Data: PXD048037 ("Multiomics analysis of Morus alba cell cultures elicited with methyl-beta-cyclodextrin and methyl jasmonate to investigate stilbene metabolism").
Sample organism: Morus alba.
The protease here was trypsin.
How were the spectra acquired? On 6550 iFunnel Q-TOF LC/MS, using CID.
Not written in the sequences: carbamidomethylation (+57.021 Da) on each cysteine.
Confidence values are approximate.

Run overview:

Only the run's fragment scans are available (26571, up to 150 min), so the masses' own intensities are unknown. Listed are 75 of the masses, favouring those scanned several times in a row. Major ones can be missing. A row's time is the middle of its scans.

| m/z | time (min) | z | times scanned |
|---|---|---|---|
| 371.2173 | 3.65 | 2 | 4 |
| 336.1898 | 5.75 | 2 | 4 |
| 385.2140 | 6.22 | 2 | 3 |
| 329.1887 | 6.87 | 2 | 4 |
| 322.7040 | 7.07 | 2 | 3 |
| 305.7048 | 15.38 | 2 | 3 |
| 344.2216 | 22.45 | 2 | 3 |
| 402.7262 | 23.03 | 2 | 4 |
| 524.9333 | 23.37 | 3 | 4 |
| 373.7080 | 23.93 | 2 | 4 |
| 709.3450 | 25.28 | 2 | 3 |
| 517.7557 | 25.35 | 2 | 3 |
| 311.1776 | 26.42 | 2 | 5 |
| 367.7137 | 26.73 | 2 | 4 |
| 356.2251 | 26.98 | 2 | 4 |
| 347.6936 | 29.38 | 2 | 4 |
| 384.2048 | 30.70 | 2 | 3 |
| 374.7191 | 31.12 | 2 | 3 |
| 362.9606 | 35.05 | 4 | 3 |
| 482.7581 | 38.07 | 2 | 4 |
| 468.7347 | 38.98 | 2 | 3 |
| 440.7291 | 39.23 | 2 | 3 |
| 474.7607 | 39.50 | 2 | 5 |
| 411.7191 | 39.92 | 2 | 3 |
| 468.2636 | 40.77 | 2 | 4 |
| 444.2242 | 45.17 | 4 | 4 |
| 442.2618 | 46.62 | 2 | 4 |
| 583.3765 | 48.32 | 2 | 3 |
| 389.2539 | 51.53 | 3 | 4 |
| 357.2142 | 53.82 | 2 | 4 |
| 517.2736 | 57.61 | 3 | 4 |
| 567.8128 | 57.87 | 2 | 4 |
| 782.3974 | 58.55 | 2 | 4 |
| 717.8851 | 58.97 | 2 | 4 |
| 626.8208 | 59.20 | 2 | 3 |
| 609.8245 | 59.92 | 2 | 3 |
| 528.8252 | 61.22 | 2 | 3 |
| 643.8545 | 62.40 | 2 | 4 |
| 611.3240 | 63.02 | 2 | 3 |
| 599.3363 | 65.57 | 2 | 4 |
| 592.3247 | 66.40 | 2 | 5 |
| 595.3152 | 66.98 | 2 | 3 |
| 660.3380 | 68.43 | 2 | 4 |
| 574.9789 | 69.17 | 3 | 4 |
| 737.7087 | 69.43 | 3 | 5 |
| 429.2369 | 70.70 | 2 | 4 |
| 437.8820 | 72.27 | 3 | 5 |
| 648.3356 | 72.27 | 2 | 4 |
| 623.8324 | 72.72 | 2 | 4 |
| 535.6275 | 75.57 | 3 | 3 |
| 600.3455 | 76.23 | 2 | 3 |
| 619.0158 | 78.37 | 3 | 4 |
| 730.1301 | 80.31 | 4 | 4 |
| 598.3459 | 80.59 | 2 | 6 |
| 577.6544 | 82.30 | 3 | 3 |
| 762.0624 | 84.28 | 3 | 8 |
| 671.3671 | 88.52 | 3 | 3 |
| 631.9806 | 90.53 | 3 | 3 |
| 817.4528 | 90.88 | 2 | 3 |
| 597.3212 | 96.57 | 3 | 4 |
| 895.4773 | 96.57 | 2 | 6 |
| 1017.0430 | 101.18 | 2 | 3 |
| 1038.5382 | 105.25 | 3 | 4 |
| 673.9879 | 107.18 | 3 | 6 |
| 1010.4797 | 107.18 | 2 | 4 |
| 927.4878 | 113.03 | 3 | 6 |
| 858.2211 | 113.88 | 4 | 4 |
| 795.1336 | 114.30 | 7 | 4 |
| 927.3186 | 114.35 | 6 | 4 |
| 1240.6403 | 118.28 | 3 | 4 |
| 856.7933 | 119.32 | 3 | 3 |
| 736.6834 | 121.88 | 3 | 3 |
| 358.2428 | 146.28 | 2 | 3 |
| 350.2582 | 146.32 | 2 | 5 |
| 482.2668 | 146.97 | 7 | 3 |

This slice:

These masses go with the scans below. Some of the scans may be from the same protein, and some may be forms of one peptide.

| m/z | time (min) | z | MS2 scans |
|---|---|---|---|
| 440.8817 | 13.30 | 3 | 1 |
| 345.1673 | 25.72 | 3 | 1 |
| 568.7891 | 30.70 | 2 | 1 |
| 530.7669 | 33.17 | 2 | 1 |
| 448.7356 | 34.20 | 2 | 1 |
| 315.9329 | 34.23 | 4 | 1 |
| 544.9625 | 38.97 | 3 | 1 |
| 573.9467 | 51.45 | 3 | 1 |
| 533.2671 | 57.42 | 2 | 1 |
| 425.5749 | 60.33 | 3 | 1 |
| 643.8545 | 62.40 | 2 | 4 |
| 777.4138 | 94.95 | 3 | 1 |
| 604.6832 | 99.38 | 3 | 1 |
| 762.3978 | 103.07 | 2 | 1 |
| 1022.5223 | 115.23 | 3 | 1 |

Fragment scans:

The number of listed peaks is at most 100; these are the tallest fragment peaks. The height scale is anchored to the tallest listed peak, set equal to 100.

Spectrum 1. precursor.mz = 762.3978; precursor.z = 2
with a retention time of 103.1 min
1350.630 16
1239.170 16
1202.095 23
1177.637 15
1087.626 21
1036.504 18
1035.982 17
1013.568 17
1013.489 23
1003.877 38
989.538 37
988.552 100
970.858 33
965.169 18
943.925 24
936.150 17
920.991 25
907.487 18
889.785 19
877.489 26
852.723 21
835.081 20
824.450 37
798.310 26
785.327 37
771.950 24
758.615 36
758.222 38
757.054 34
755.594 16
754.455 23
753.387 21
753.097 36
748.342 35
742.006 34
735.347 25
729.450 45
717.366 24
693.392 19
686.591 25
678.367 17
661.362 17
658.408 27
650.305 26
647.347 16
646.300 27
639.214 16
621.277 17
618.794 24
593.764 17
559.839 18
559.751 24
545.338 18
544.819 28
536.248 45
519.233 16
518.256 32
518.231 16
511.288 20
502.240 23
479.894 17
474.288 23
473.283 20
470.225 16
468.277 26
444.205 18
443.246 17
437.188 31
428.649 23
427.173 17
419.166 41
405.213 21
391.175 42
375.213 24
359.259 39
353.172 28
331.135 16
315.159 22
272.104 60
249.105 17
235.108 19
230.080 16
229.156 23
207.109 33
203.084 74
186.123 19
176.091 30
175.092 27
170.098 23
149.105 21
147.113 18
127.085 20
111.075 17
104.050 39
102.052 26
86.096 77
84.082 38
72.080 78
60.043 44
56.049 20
Sequence: MASFVGAMAIADLVK - 99%
Matched peaks:
  988.552 y10
  72.080 imm. V
  86.096 imm. L/I
  203.084 b2
  272.104 b3-H2O
  729.450 y7
  536.248 b5
  60.043 imm. S
  104.050 imm. M
  359.259 y3
  84.082 imm. K-NH3
  437.188 b4
  658.408 y6
  175.092 a2
  646.300 b7-H2O
  229.156 y2-NH3
  474.288 y4
  753.387 precursor-H2O++
  405.213 ASFV internal
  1087.626 y11
  545.338 y5
  147.113 y1
  661.362 y13++

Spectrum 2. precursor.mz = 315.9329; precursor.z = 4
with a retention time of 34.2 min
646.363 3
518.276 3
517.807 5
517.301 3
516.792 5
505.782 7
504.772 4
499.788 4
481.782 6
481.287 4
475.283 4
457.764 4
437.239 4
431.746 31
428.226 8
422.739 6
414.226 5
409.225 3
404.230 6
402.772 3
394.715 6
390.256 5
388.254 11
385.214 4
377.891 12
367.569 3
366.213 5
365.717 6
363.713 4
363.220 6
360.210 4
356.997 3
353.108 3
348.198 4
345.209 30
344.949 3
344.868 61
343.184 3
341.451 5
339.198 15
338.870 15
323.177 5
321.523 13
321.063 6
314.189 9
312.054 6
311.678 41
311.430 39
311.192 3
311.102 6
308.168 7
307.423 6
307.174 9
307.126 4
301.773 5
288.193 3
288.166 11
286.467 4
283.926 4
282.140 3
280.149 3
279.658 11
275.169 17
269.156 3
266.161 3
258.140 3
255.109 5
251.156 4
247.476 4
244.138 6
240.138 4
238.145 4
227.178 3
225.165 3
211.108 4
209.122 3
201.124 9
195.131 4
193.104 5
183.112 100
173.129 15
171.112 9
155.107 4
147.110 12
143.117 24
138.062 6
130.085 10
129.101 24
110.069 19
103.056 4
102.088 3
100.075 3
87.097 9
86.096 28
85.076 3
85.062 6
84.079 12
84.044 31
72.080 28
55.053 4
Sequence: EVAVHLHSLGAK - 99%
Matched peaks:
  344.868 y10+++
  311.678 precursor-NH3++++
  311.430 precursor-H2O++++
  84.044 imm. E-H2O
  431.746 y8++
  86.096 imm. L/I
  72.080 imm. V
  129.101 y1-H2O
  110.069 imm. H
  275.169 y3
  377.891 y11+++
  84.079 imm. K-NH3
  147.110 y1
  388.254 y4
  288.166 y8+++
  130.085 y1-NH3
  201.124 a2
  428.226 b8-H2O++
  308.168 AVH internal
  422.739 y8-H2O++
  363.220 y7++
  516.792 y10++
  238.145 y5++
  475.283 y5
  211.108 b2-H2O
  437.239 b8++
  481.287 y9++
  282.140 b3-H2O
  258.140 y3-NH3
  518.276 b5-H2O

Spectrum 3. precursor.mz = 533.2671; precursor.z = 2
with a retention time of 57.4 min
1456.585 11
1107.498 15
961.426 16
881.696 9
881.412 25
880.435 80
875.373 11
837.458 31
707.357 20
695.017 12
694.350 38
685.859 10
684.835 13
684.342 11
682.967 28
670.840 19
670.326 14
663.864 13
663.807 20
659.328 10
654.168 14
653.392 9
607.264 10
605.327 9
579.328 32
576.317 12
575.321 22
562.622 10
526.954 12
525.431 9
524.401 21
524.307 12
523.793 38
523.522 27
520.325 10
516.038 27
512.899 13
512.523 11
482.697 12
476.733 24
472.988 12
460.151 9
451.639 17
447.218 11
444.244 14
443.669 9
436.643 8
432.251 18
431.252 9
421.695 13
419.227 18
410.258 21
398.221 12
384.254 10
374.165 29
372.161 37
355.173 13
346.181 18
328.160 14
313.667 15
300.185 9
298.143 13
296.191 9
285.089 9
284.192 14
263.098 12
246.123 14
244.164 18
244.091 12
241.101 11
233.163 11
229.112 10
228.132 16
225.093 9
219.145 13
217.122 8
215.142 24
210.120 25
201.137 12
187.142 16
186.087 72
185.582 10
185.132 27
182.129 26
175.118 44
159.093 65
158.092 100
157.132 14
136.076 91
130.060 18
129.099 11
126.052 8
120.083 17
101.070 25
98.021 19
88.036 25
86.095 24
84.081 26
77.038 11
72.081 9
Sequence: NAWDFAVSR - 90%
Matched peaks:
  158.092 a2
  880.435 y7
  186.087 b2
  159.093 imm. W
  175.118 y1
  694.350 y6
  372.161 b3
  579.328 y5
  432.251 y4
  120.083 imm. F
  72.081 imm. V

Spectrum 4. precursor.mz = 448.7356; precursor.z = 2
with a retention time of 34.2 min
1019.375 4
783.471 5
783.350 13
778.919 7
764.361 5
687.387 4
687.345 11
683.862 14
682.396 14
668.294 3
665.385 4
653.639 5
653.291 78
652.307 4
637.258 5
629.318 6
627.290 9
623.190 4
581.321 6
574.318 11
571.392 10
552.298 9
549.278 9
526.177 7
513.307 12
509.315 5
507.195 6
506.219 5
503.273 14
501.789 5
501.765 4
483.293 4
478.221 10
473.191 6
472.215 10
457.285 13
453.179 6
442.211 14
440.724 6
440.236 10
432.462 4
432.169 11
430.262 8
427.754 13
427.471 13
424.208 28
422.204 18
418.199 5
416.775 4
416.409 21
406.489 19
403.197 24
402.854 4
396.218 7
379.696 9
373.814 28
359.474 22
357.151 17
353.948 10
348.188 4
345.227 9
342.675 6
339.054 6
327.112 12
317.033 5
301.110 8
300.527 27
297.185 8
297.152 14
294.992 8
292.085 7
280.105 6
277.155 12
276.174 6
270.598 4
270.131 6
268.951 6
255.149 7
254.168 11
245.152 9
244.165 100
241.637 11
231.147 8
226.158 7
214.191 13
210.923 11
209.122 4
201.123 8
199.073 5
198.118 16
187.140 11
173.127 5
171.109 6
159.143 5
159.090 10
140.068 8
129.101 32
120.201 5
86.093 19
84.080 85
Sequence: none found

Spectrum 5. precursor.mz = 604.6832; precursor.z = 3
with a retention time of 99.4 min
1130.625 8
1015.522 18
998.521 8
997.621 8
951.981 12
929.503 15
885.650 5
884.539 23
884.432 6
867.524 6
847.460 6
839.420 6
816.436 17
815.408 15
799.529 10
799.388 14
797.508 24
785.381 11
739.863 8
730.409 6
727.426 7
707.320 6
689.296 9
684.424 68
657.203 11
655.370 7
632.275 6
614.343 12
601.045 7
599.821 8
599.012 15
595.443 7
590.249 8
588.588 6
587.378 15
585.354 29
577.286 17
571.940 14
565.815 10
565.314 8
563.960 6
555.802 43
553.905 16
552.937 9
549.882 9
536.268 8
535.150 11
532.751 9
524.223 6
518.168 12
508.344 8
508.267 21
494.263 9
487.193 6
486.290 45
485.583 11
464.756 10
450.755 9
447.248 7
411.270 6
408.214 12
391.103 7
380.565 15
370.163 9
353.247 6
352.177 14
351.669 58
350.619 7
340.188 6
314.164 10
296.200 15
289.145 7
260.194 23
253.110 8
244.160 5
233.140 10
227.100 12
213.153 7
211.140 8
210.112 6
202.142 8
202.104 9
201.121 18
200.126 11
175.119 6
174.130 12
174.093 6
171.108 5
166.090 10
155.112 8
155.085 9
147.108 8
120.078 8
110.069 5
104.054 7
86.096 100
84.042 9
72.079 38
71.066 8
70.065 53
Sequence: YRPGMPILSIVVPEIK - 99%
Matched peaks:
  86.096 imm. L/I
  684.424 y6
  351.669 b6++
  70.065 imm. P
  486.290 y4
  555.802 b10-H2O++
  72.079 imm. V
  585.354 y5
  797.508 y7
  884.539 y8
  260.194 y2
  508.267 b9++
  1015.522 b9
  201.121 LS internal
  815.408 b7
  599.012 precursor-NH3+++
  408.214 b7++
  227.100 PE internal
  614.343 b11++
  464.756 b8++
  84.042 imm. E-H2O
  211.140 PI internal
  997.621 y9
  998.521 b9-NH3
  655.370 b12-NH3++
  104.054 imm. M
  867.524 y8-NH3

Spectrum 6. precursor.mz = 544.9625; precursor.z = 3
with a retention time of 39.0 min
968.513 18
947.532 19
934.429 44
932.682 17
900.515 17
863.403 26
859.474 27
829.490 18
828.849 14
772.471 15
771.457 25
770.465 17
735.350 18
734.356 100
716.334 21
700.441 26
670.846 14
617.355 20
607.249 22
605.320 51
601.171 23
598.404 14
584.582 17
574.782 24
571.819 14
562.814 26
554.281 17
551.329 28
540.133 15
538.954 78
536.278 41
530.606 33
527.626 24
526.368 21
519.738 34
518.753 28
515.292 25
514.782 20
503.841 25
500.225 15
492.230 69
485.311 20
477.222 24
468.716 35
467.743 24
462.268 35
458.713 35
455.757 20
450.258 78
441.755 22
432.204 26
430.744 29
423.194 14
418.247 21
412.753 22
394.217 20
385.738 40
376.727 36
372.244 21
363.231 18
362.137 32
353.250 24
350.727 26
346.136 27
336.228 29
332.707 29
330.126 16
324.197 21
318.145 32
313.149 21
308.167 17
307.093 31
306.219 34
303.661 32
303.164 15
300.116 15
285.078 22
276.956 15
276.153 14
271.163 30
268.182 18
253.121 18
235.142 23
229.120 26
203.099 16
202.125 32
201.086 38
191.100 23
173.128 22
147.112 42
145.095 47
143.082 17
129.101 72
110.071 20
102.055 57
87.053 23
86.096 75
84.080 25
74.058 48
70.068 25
Sequence: KKLDLTAEELSEEK - 99%
Matched peaks:
  734.356 y6
  538.954 precursor-H2O+++
  450.258 b8++
  86.096 imm. L/I
  129.101 b2++
  492.230 y4
  102.055 imm. E
  605.320 y5
  74.058 y1++
  934.429 y8
  147.112 y1
  385.738 b7++
  376.727 b7-H2O++
  458.713 y8-H2O++
  863.403 y7
  432.204 y7++
  562.814 b10-NH3++
  84.080 imm. K-NH3
  574.782 y10++
  353.250 b3-NH3
  441.755 b8-NH3++
  716.334 y6-H2O
  485.311 b4
  514.782 b9++
  770.465 b7
  330.126 AEE internal
  203.099 y3++
  303.164 y5++
  423.194 y7-H2O++
  276.153 y2
  670.846 b12-NH3++

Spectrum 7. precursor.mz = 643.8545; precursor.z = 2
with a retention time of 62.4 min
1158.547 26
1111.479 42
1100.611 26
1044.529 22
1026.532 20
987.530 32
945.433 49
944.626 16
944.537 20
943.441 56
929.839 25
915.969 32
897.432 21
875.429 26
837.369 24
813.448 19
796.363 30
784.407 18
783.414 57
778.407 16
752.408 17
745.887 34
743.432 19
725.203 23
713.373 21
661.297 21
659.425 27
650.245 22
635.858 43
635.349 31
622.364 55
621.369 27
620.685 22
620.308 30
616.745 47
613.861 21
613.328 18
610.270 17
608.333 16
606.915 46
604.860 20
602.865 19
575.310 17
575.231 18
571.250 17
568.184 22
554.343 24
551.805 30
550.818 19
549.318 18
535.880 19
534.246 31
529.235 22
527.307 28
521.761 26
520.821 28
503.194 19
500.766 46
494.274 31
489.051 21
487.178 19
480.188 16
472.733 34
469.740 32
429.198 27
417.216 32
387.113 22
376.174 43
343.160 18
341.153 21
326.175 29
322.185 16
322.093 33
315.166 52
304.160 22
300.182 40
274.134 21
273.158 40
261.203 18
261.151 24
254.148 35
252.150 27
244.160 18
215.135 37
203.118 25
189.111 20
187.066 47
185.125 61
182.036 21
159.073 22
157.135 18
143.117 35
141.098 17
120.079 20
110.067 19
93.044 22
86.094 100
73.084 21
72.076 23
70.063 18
Sequence: unidentified

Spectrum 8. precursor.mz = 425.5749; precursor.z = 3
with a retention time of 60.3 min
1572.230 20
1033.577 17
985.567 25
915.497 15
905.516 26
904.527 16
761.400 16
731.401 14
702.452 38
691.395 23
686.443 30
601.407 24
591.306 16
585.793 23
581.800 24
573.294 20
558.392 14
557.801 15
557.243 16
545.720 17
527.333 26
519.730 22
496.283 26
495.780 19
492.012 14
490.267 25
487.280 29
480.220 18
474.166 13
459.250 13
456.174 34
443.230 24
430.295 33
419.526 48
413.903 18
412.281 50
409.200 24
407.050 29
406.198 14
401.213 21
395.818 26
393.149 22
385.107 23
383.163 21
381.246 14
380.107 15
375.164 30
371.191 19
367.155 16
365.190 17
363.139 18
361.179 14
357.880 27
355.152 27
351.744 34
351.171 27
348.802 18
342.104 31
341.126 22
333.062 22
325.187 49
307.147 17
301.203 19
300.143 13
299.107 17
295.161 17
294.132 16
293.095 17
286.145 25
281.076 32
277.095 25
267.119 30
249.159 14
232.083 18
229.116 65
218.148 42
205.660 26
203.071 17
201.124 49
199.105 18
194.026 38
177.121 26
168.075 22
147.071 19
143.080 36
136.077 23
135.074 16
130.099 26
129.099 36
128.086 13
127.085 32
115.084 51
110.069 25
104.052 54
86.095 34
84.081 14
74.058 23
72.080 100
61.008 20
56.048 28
Sequence: AAVEAMTK[Carbamyl]VLAK - 70%
Matched peaks:
  72.080 imm. V
  104.052 imm. M
  115.084 a2
  201.124 y2-NH3
  218.148 y2
  702.452 y6
  143.080 b2
  86.095 imm. L/I
  430.295 y4
  601.407 y5
  74.058 y1++
  371.191 b4
  301.203 y5++
  1033.577 y9
  904.527 y8
  84.081 imm. K-NH3

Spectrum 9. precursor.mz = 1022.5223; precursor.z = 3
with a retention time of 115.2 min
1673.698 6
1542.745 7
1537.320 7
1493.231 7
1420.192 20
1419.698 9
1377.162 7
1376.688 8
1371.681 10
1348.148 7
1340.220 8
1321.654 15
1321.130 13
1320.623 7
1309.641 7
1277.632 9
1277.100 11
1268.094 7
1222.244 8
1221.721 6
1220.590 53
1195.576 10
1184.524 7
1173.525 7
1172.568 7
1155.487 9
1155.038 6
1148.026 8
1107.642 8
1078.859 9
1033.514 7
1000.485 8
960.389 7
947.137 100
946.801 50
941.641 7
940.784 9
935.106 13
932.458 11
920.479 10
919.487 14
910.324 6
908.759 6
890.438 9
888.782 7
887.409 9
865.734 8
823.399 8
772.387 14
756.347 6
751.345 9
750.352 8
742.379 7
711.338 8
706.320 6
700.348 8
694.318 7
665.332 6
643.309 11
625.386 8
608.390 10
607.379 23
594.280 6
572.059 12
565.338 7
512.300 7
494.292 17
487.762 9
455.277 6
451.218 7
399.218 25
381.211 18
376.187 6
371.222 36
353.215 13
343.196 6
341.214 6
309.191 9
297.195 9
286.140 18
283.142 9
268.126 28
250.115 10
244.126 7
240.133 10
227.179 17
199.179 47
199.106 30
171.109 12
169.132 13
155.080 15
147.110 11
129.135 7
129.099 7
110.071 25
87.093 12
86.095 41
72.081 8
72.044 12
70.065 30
Sequence: LLPTSIPYDFN[Deamidated]IHIMDFQPGEYLNVK - 50%; LLPTSIPYDFNIHIMDFQPGEYLNVK selected as M+1 - 25%
Matched peaks under the best match:
  199.179 a2
  86.095 imm. L/I
  70.065 imm. P
  110.071 imm. H
  607.379 b6-H2O
  1420.192 y24++
  286.140 PTS internal
  494.292 b5-H2O
  227.179 b2
  919.487 y8
  1321.130 y22++
  1371.681 y23++
  1277.632 y21++
  283.142 QPG internal
  625.386 b6
  72.081 imm. V
  1309.641 y11
  1172.568 y19++
  1033.514 y17++
  512.300 b5
  343.196 y3-NH3
  376.187 FN[Deamidated]I internal

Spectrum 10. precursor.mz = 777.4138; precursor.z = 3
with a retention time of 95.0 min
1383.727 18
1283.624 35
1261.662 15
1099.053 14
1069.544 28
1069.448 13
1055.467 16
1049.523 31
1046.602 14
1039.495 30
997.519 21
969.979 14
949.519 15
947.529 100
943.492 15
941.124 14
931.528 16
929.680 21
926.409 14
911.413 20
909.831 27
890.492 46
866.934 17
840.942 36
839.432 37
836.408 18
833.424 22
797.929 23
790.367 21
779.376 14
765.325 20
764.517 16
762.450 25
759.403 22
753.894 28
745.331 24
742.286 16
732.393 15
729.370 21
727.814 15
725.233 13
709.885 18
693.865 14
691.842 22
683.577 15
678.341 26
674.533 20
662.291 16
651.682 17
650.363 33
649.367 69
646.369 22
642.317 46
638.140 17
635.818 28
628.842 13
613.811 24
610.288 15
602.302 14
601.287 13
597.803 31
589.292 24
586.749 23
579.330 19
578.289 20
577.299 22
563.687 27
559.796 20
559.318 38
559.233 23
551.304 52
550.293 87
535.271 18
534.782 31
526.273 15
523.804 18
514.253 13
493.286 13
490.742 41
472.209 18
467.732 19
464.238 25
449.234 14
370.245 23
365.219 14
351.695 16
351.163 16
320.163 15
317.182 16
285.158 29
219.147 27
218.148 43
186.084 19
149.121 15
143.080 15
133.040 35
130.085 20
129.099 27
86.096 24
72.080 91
Sequence: no reliable match
Some peaks fit a peptide that may have been co-isolated: KGEYVYVSAASGAVGQLVGQFAK [z=3] - y2 218.148, y3 365.219, b5 577.299, y6 649.367, y7 762.450, b7 839.432, y9 947.529, y10 1046.602, b13 1283.624

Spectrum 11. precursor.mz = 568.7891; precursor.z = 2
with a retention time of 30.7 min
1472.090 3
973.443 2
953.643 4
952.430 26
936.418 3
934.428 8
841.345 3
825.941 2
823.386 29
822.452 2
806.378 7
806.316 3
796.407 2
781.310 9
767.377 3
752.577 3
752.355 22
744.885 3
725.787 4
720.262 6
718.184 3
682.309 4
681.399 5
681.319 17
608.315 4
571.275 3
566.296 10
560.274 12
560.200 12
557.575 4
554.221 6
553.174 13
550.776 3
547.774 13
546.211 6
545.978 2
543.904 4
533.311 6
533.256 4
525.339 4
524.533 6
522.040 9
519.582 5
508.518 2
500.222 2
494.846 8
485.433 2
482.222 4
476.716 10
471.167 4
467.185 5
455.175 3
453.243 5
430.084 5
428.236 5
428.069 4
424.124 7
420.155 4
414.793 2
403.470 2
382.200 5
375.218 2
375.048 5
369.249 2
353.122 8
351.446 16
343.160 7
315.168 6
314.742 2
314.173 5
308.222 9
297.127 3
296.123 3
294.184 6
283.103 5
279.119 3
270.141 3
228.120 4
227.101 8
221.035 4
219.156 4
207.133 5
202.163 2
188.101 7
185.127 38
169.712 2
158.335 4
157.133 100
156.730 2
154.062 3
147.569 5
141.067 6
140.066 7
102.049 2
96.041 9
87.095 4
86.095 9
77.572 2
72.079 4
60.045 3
Sequence: AIEAADGGASFK - 90%
Matched peaks:
  157.133 a2
  185.127 b2
  823.386 y9
  952.430 y10
  752.355 y8
  681.319 y7
  560.274 precursor-NH3++
  476.716 y10++
  566.296 y6
  86.095 imm. L/I
  934.428 y10-H2O
  806.378 y9-NH3
  294.184 y2
  314.173 b3
  533.256 y11++
  571.275 b6
  60.045 imm. S

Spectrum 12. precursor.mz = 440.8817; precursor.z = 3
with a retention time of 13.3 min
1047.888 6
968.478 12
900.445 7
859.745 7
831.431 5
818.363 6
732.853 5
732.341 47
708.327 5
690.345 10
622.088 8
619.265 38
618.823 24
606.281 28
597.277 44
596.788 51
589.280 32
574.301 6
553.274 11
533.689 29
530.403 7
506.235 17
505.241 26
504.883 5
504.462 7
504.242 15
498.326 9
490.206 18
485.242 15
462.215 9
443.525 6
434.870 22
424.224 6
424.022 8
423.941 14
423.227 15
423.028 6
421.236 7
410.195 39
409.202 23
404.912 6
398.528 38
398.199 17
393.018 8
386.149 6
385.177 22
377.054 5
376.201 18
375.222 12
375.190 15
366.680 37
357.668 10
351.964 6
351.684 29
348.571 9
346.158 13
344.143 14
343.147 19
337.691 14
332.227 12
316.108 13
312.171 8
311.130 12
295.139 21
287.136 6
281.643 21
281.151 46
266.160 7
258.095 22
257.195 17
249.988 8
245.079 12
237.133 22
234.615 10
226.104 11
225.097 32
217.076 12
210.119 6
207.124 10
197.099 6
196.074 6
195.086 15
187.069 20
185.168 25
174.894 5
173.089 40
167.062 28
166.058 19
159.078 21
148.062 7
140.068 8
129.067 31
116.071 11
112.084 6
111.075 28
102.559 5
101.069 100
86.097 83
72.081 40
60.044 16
Sequence: GASHHVLDEAD[Methyl]R - 75%; GASHHVLDE[Methyl]ADR - 10%
Matched peaks under the best match:
  86.097 imm. L/I
  596.788 y10++
  732.341 y6
  72.081 imm. V
  619.265 y5
  366.680 y6++
  589.280 b6
  129.067 b2
  351.684 b7++
  409.202 b8++
  434.870 precursor-H2O+++
  60.044 imm. S
  504.242 y4
  968.478 y8
  553.274 y9++
  357.668 y6-H2O++
  287.136 y2-NH3
  831.431 y7

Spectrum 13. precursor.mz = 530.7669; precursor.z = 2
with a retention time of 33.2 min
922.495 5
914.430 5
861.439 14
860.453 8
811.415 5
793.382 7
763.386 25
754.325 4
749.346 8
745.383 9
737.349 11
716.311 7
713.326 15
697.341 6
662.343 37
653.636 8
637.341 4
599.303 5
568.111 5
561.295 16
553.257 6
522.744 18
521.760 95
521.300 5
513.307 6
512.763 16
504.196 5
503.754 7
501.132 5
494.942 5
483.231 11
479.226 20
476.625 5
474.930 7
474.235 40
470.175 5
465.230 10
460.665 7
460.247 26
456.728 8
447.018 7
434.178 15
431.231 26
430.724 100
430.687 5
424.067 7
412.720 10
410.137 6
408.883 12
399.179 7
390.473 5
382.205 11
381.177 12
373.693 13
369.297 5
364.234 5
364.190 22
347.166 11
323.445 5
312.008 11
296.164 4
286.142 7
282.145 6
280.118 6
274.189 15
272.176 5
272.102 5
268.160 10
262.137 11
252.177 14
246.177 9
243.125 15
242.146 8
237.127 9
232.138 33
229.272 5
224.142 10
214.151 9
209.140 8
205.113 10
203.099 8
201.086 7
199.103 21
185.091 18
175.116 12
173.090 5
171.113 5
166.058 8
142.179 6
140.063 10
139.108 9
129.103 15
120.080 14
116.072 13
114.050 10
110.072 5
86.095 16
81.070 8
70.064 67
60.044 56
Sequence: [Acetyl]-ASPTTTLDGR - 99%
Matched peaks:
  430.724 y8++
  521.760 precursor-H2O++
  70.064 imm. P
  60.044 imm. S
  474.235 y9++
  662.343 y6
  232.138 y2
  460.247 y4
  763.386 y7
  185.091 SP internal
  561.295 y5
  86.095 imm. L/I
  175.116 y1
  381.177 b4-H2O
  347.166 y3
  382.205 y7++
  465.230 y9-H2O++
  745.383 y7-H2O
  860.453 y8
  203.099 TT internal
  399.179 b4
  201.086 b2
  173.090 a2

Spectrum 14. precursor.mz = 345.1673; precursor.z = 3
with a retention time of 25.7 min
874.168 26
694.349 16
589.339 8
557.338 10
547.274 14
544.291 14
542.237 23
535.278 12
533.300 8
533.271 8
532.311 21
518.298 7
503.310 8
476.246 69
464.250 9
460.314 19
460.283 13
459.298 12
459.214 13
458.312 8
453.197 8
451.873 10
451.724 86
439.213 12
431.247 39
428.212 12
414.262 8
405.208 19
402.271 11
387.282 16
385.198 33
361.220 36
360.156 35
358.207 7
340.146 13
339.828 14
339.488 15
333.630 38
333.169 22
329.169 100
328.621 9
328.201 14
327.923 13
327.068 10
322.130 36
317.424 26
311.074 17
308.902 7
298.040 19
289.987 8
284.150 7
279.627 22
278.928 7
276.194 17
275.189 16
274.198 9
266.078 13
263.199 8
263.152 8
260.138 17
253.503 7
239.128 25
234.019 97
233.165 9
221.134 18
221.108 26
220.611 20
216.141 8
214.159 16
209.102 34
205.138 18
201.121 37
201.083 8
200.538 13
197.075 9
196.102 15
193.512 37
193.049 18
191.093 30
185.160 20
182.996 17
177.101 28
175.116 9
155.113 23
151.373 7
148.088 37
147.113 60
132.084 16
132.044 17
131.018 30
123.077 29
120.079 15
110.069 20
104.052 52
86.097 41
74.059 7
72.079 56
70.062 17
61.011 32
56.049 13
Sequence: MAHFADSVR - 99%
Matched peaks:
  451.724 y8++
  476.246 y4
  72.079 imm. V
  104.052 imm. M
  361.220 y3
  322.130 b3-H2O
  279.627 b5++
  110.069 imm. H
  694.349 y6
  120.079 imm. F
  339.488 precursor-NH3+++
  547.274 y5
  340.146 b3
  459.214 y4-NH3
  175.116 y1

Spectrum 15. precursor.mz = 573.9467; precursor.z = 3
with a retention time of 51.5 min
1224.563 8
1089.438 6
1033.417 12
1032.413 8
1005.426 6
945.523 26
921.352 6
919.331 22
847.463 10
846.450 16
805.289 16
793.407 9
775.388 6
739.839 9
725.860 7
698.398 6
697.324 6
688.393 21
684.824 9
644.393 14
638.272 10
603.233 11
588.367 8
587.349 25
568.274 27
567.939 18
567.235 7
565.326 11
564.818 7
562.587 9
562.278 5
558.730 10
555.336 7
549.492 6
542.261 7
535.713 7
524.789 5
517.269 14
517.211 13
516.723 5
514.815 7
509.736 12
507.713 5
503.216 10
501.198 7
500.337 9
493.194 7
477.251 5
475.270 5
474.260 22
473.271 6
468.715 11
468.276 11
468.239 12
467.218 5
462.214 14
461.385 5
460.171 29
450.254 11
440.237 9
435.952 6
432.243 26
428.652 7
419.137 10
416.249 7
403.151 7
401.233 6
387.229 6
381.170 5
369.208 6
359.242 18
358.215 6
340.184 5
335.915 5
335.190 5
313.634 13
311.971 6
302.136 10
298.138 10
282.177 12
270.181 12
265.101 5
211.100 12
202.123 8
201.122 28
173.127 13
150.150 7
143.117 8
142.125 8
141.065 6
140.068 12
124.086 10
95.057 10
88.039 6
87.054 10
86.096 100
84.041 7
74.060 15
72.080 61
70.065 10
Sequence: DRTDDSDNLTLDAIR - 99%
Matched peaks:
  86.096 imm. L/I
  460.171 b8++
  568.274 precursor-H2O+++ 13C
  587.349 y5
  919.331 b8
  474.260 y4
  688.393 y6
  359.242 y3
  567.939 precursor-H2O+++
  805.289 b7
  74.060 imm. T
  603.233 b5
  87.054 imm. N
  558.730 b10-NH3++
  419.137 TDDS internal
  1032.413 b9
  403.151 b7++
  567.235 b10++
  88.039 a1
  507.713 b9-H2O++

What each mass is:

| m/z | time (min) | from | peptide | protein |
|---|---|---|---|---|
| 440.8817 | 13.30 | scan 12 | GASHHVLDEAD[Methyl]R (site uncertain) | CCT-beta (W9S424) |
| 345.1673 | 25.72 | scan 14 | MAHFADSVR | Protein FLX-like 1 (W9R1J6) |
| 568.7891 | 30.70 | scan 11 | AIEAADGGASFK | coproporphyrinogen oxidase (W9S1H4) |
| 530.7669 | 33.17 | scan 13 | [Acetyl]-ASPTTTLDGR | fructose-bisphosphate aldolase (W9RFS1) |
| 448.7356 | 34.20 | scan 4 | unknown | - |
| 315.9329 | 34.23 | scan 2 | EVAVHLHSLGAK | fructose-bisphosphate aldolase (W9RFS1) |
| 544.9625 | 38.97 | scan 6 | KKLDLTAEELSEEK | Malate dehydrogenase (W9RPQ1) |
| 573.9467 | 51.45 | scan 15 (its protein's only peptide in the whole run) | DRTDDSDNLTLDAIR | chorismate mutase (W9QTD0) (rests on one peptide) |
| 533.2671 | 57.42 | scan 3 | NAWDFAVSR | Outer envelope pore protein 24 (W9SHG8) |
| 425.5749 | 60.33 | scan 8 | AAVEAMTK[Carbamyl]VLAK (uncertain) | fructose-bisphosphate aldolase (W9RFS1), if the peptide is right |
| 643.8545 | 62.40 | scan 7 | unknown | - |
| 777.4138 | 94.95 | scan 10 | unknown | - |
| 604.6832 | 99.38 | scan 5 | YRPGMPILSIVVPEIK | Pyruvate kinase (W9RZ26) |
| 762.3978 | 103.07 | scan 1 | MASFVGAMAIADLVK | CCT-beta (W9S424) |
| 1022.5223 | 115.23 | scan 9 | LLPTSIPYDFN[Deamidated]IHIMDFQPGEYLNVK (uncertain) | Cupin type-2 domain-containing protein (W9SG45), if the peptide is right |

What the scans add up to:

- Scans 1 and 12: 2 peptides of CCT-beta (L484_011662, W9S424, Morus notabilis). These scans cover residues 68-82 and 432-443 of its 587 residues.
- Scans 2 and 13: 2 peptides of fructose-bisphosphate aldolase (L484_022958, W9RFS1, Morus notabilis). These scans cover residues 2-11 and 25-36 of its 595 residues. Scan 8 may belong here too.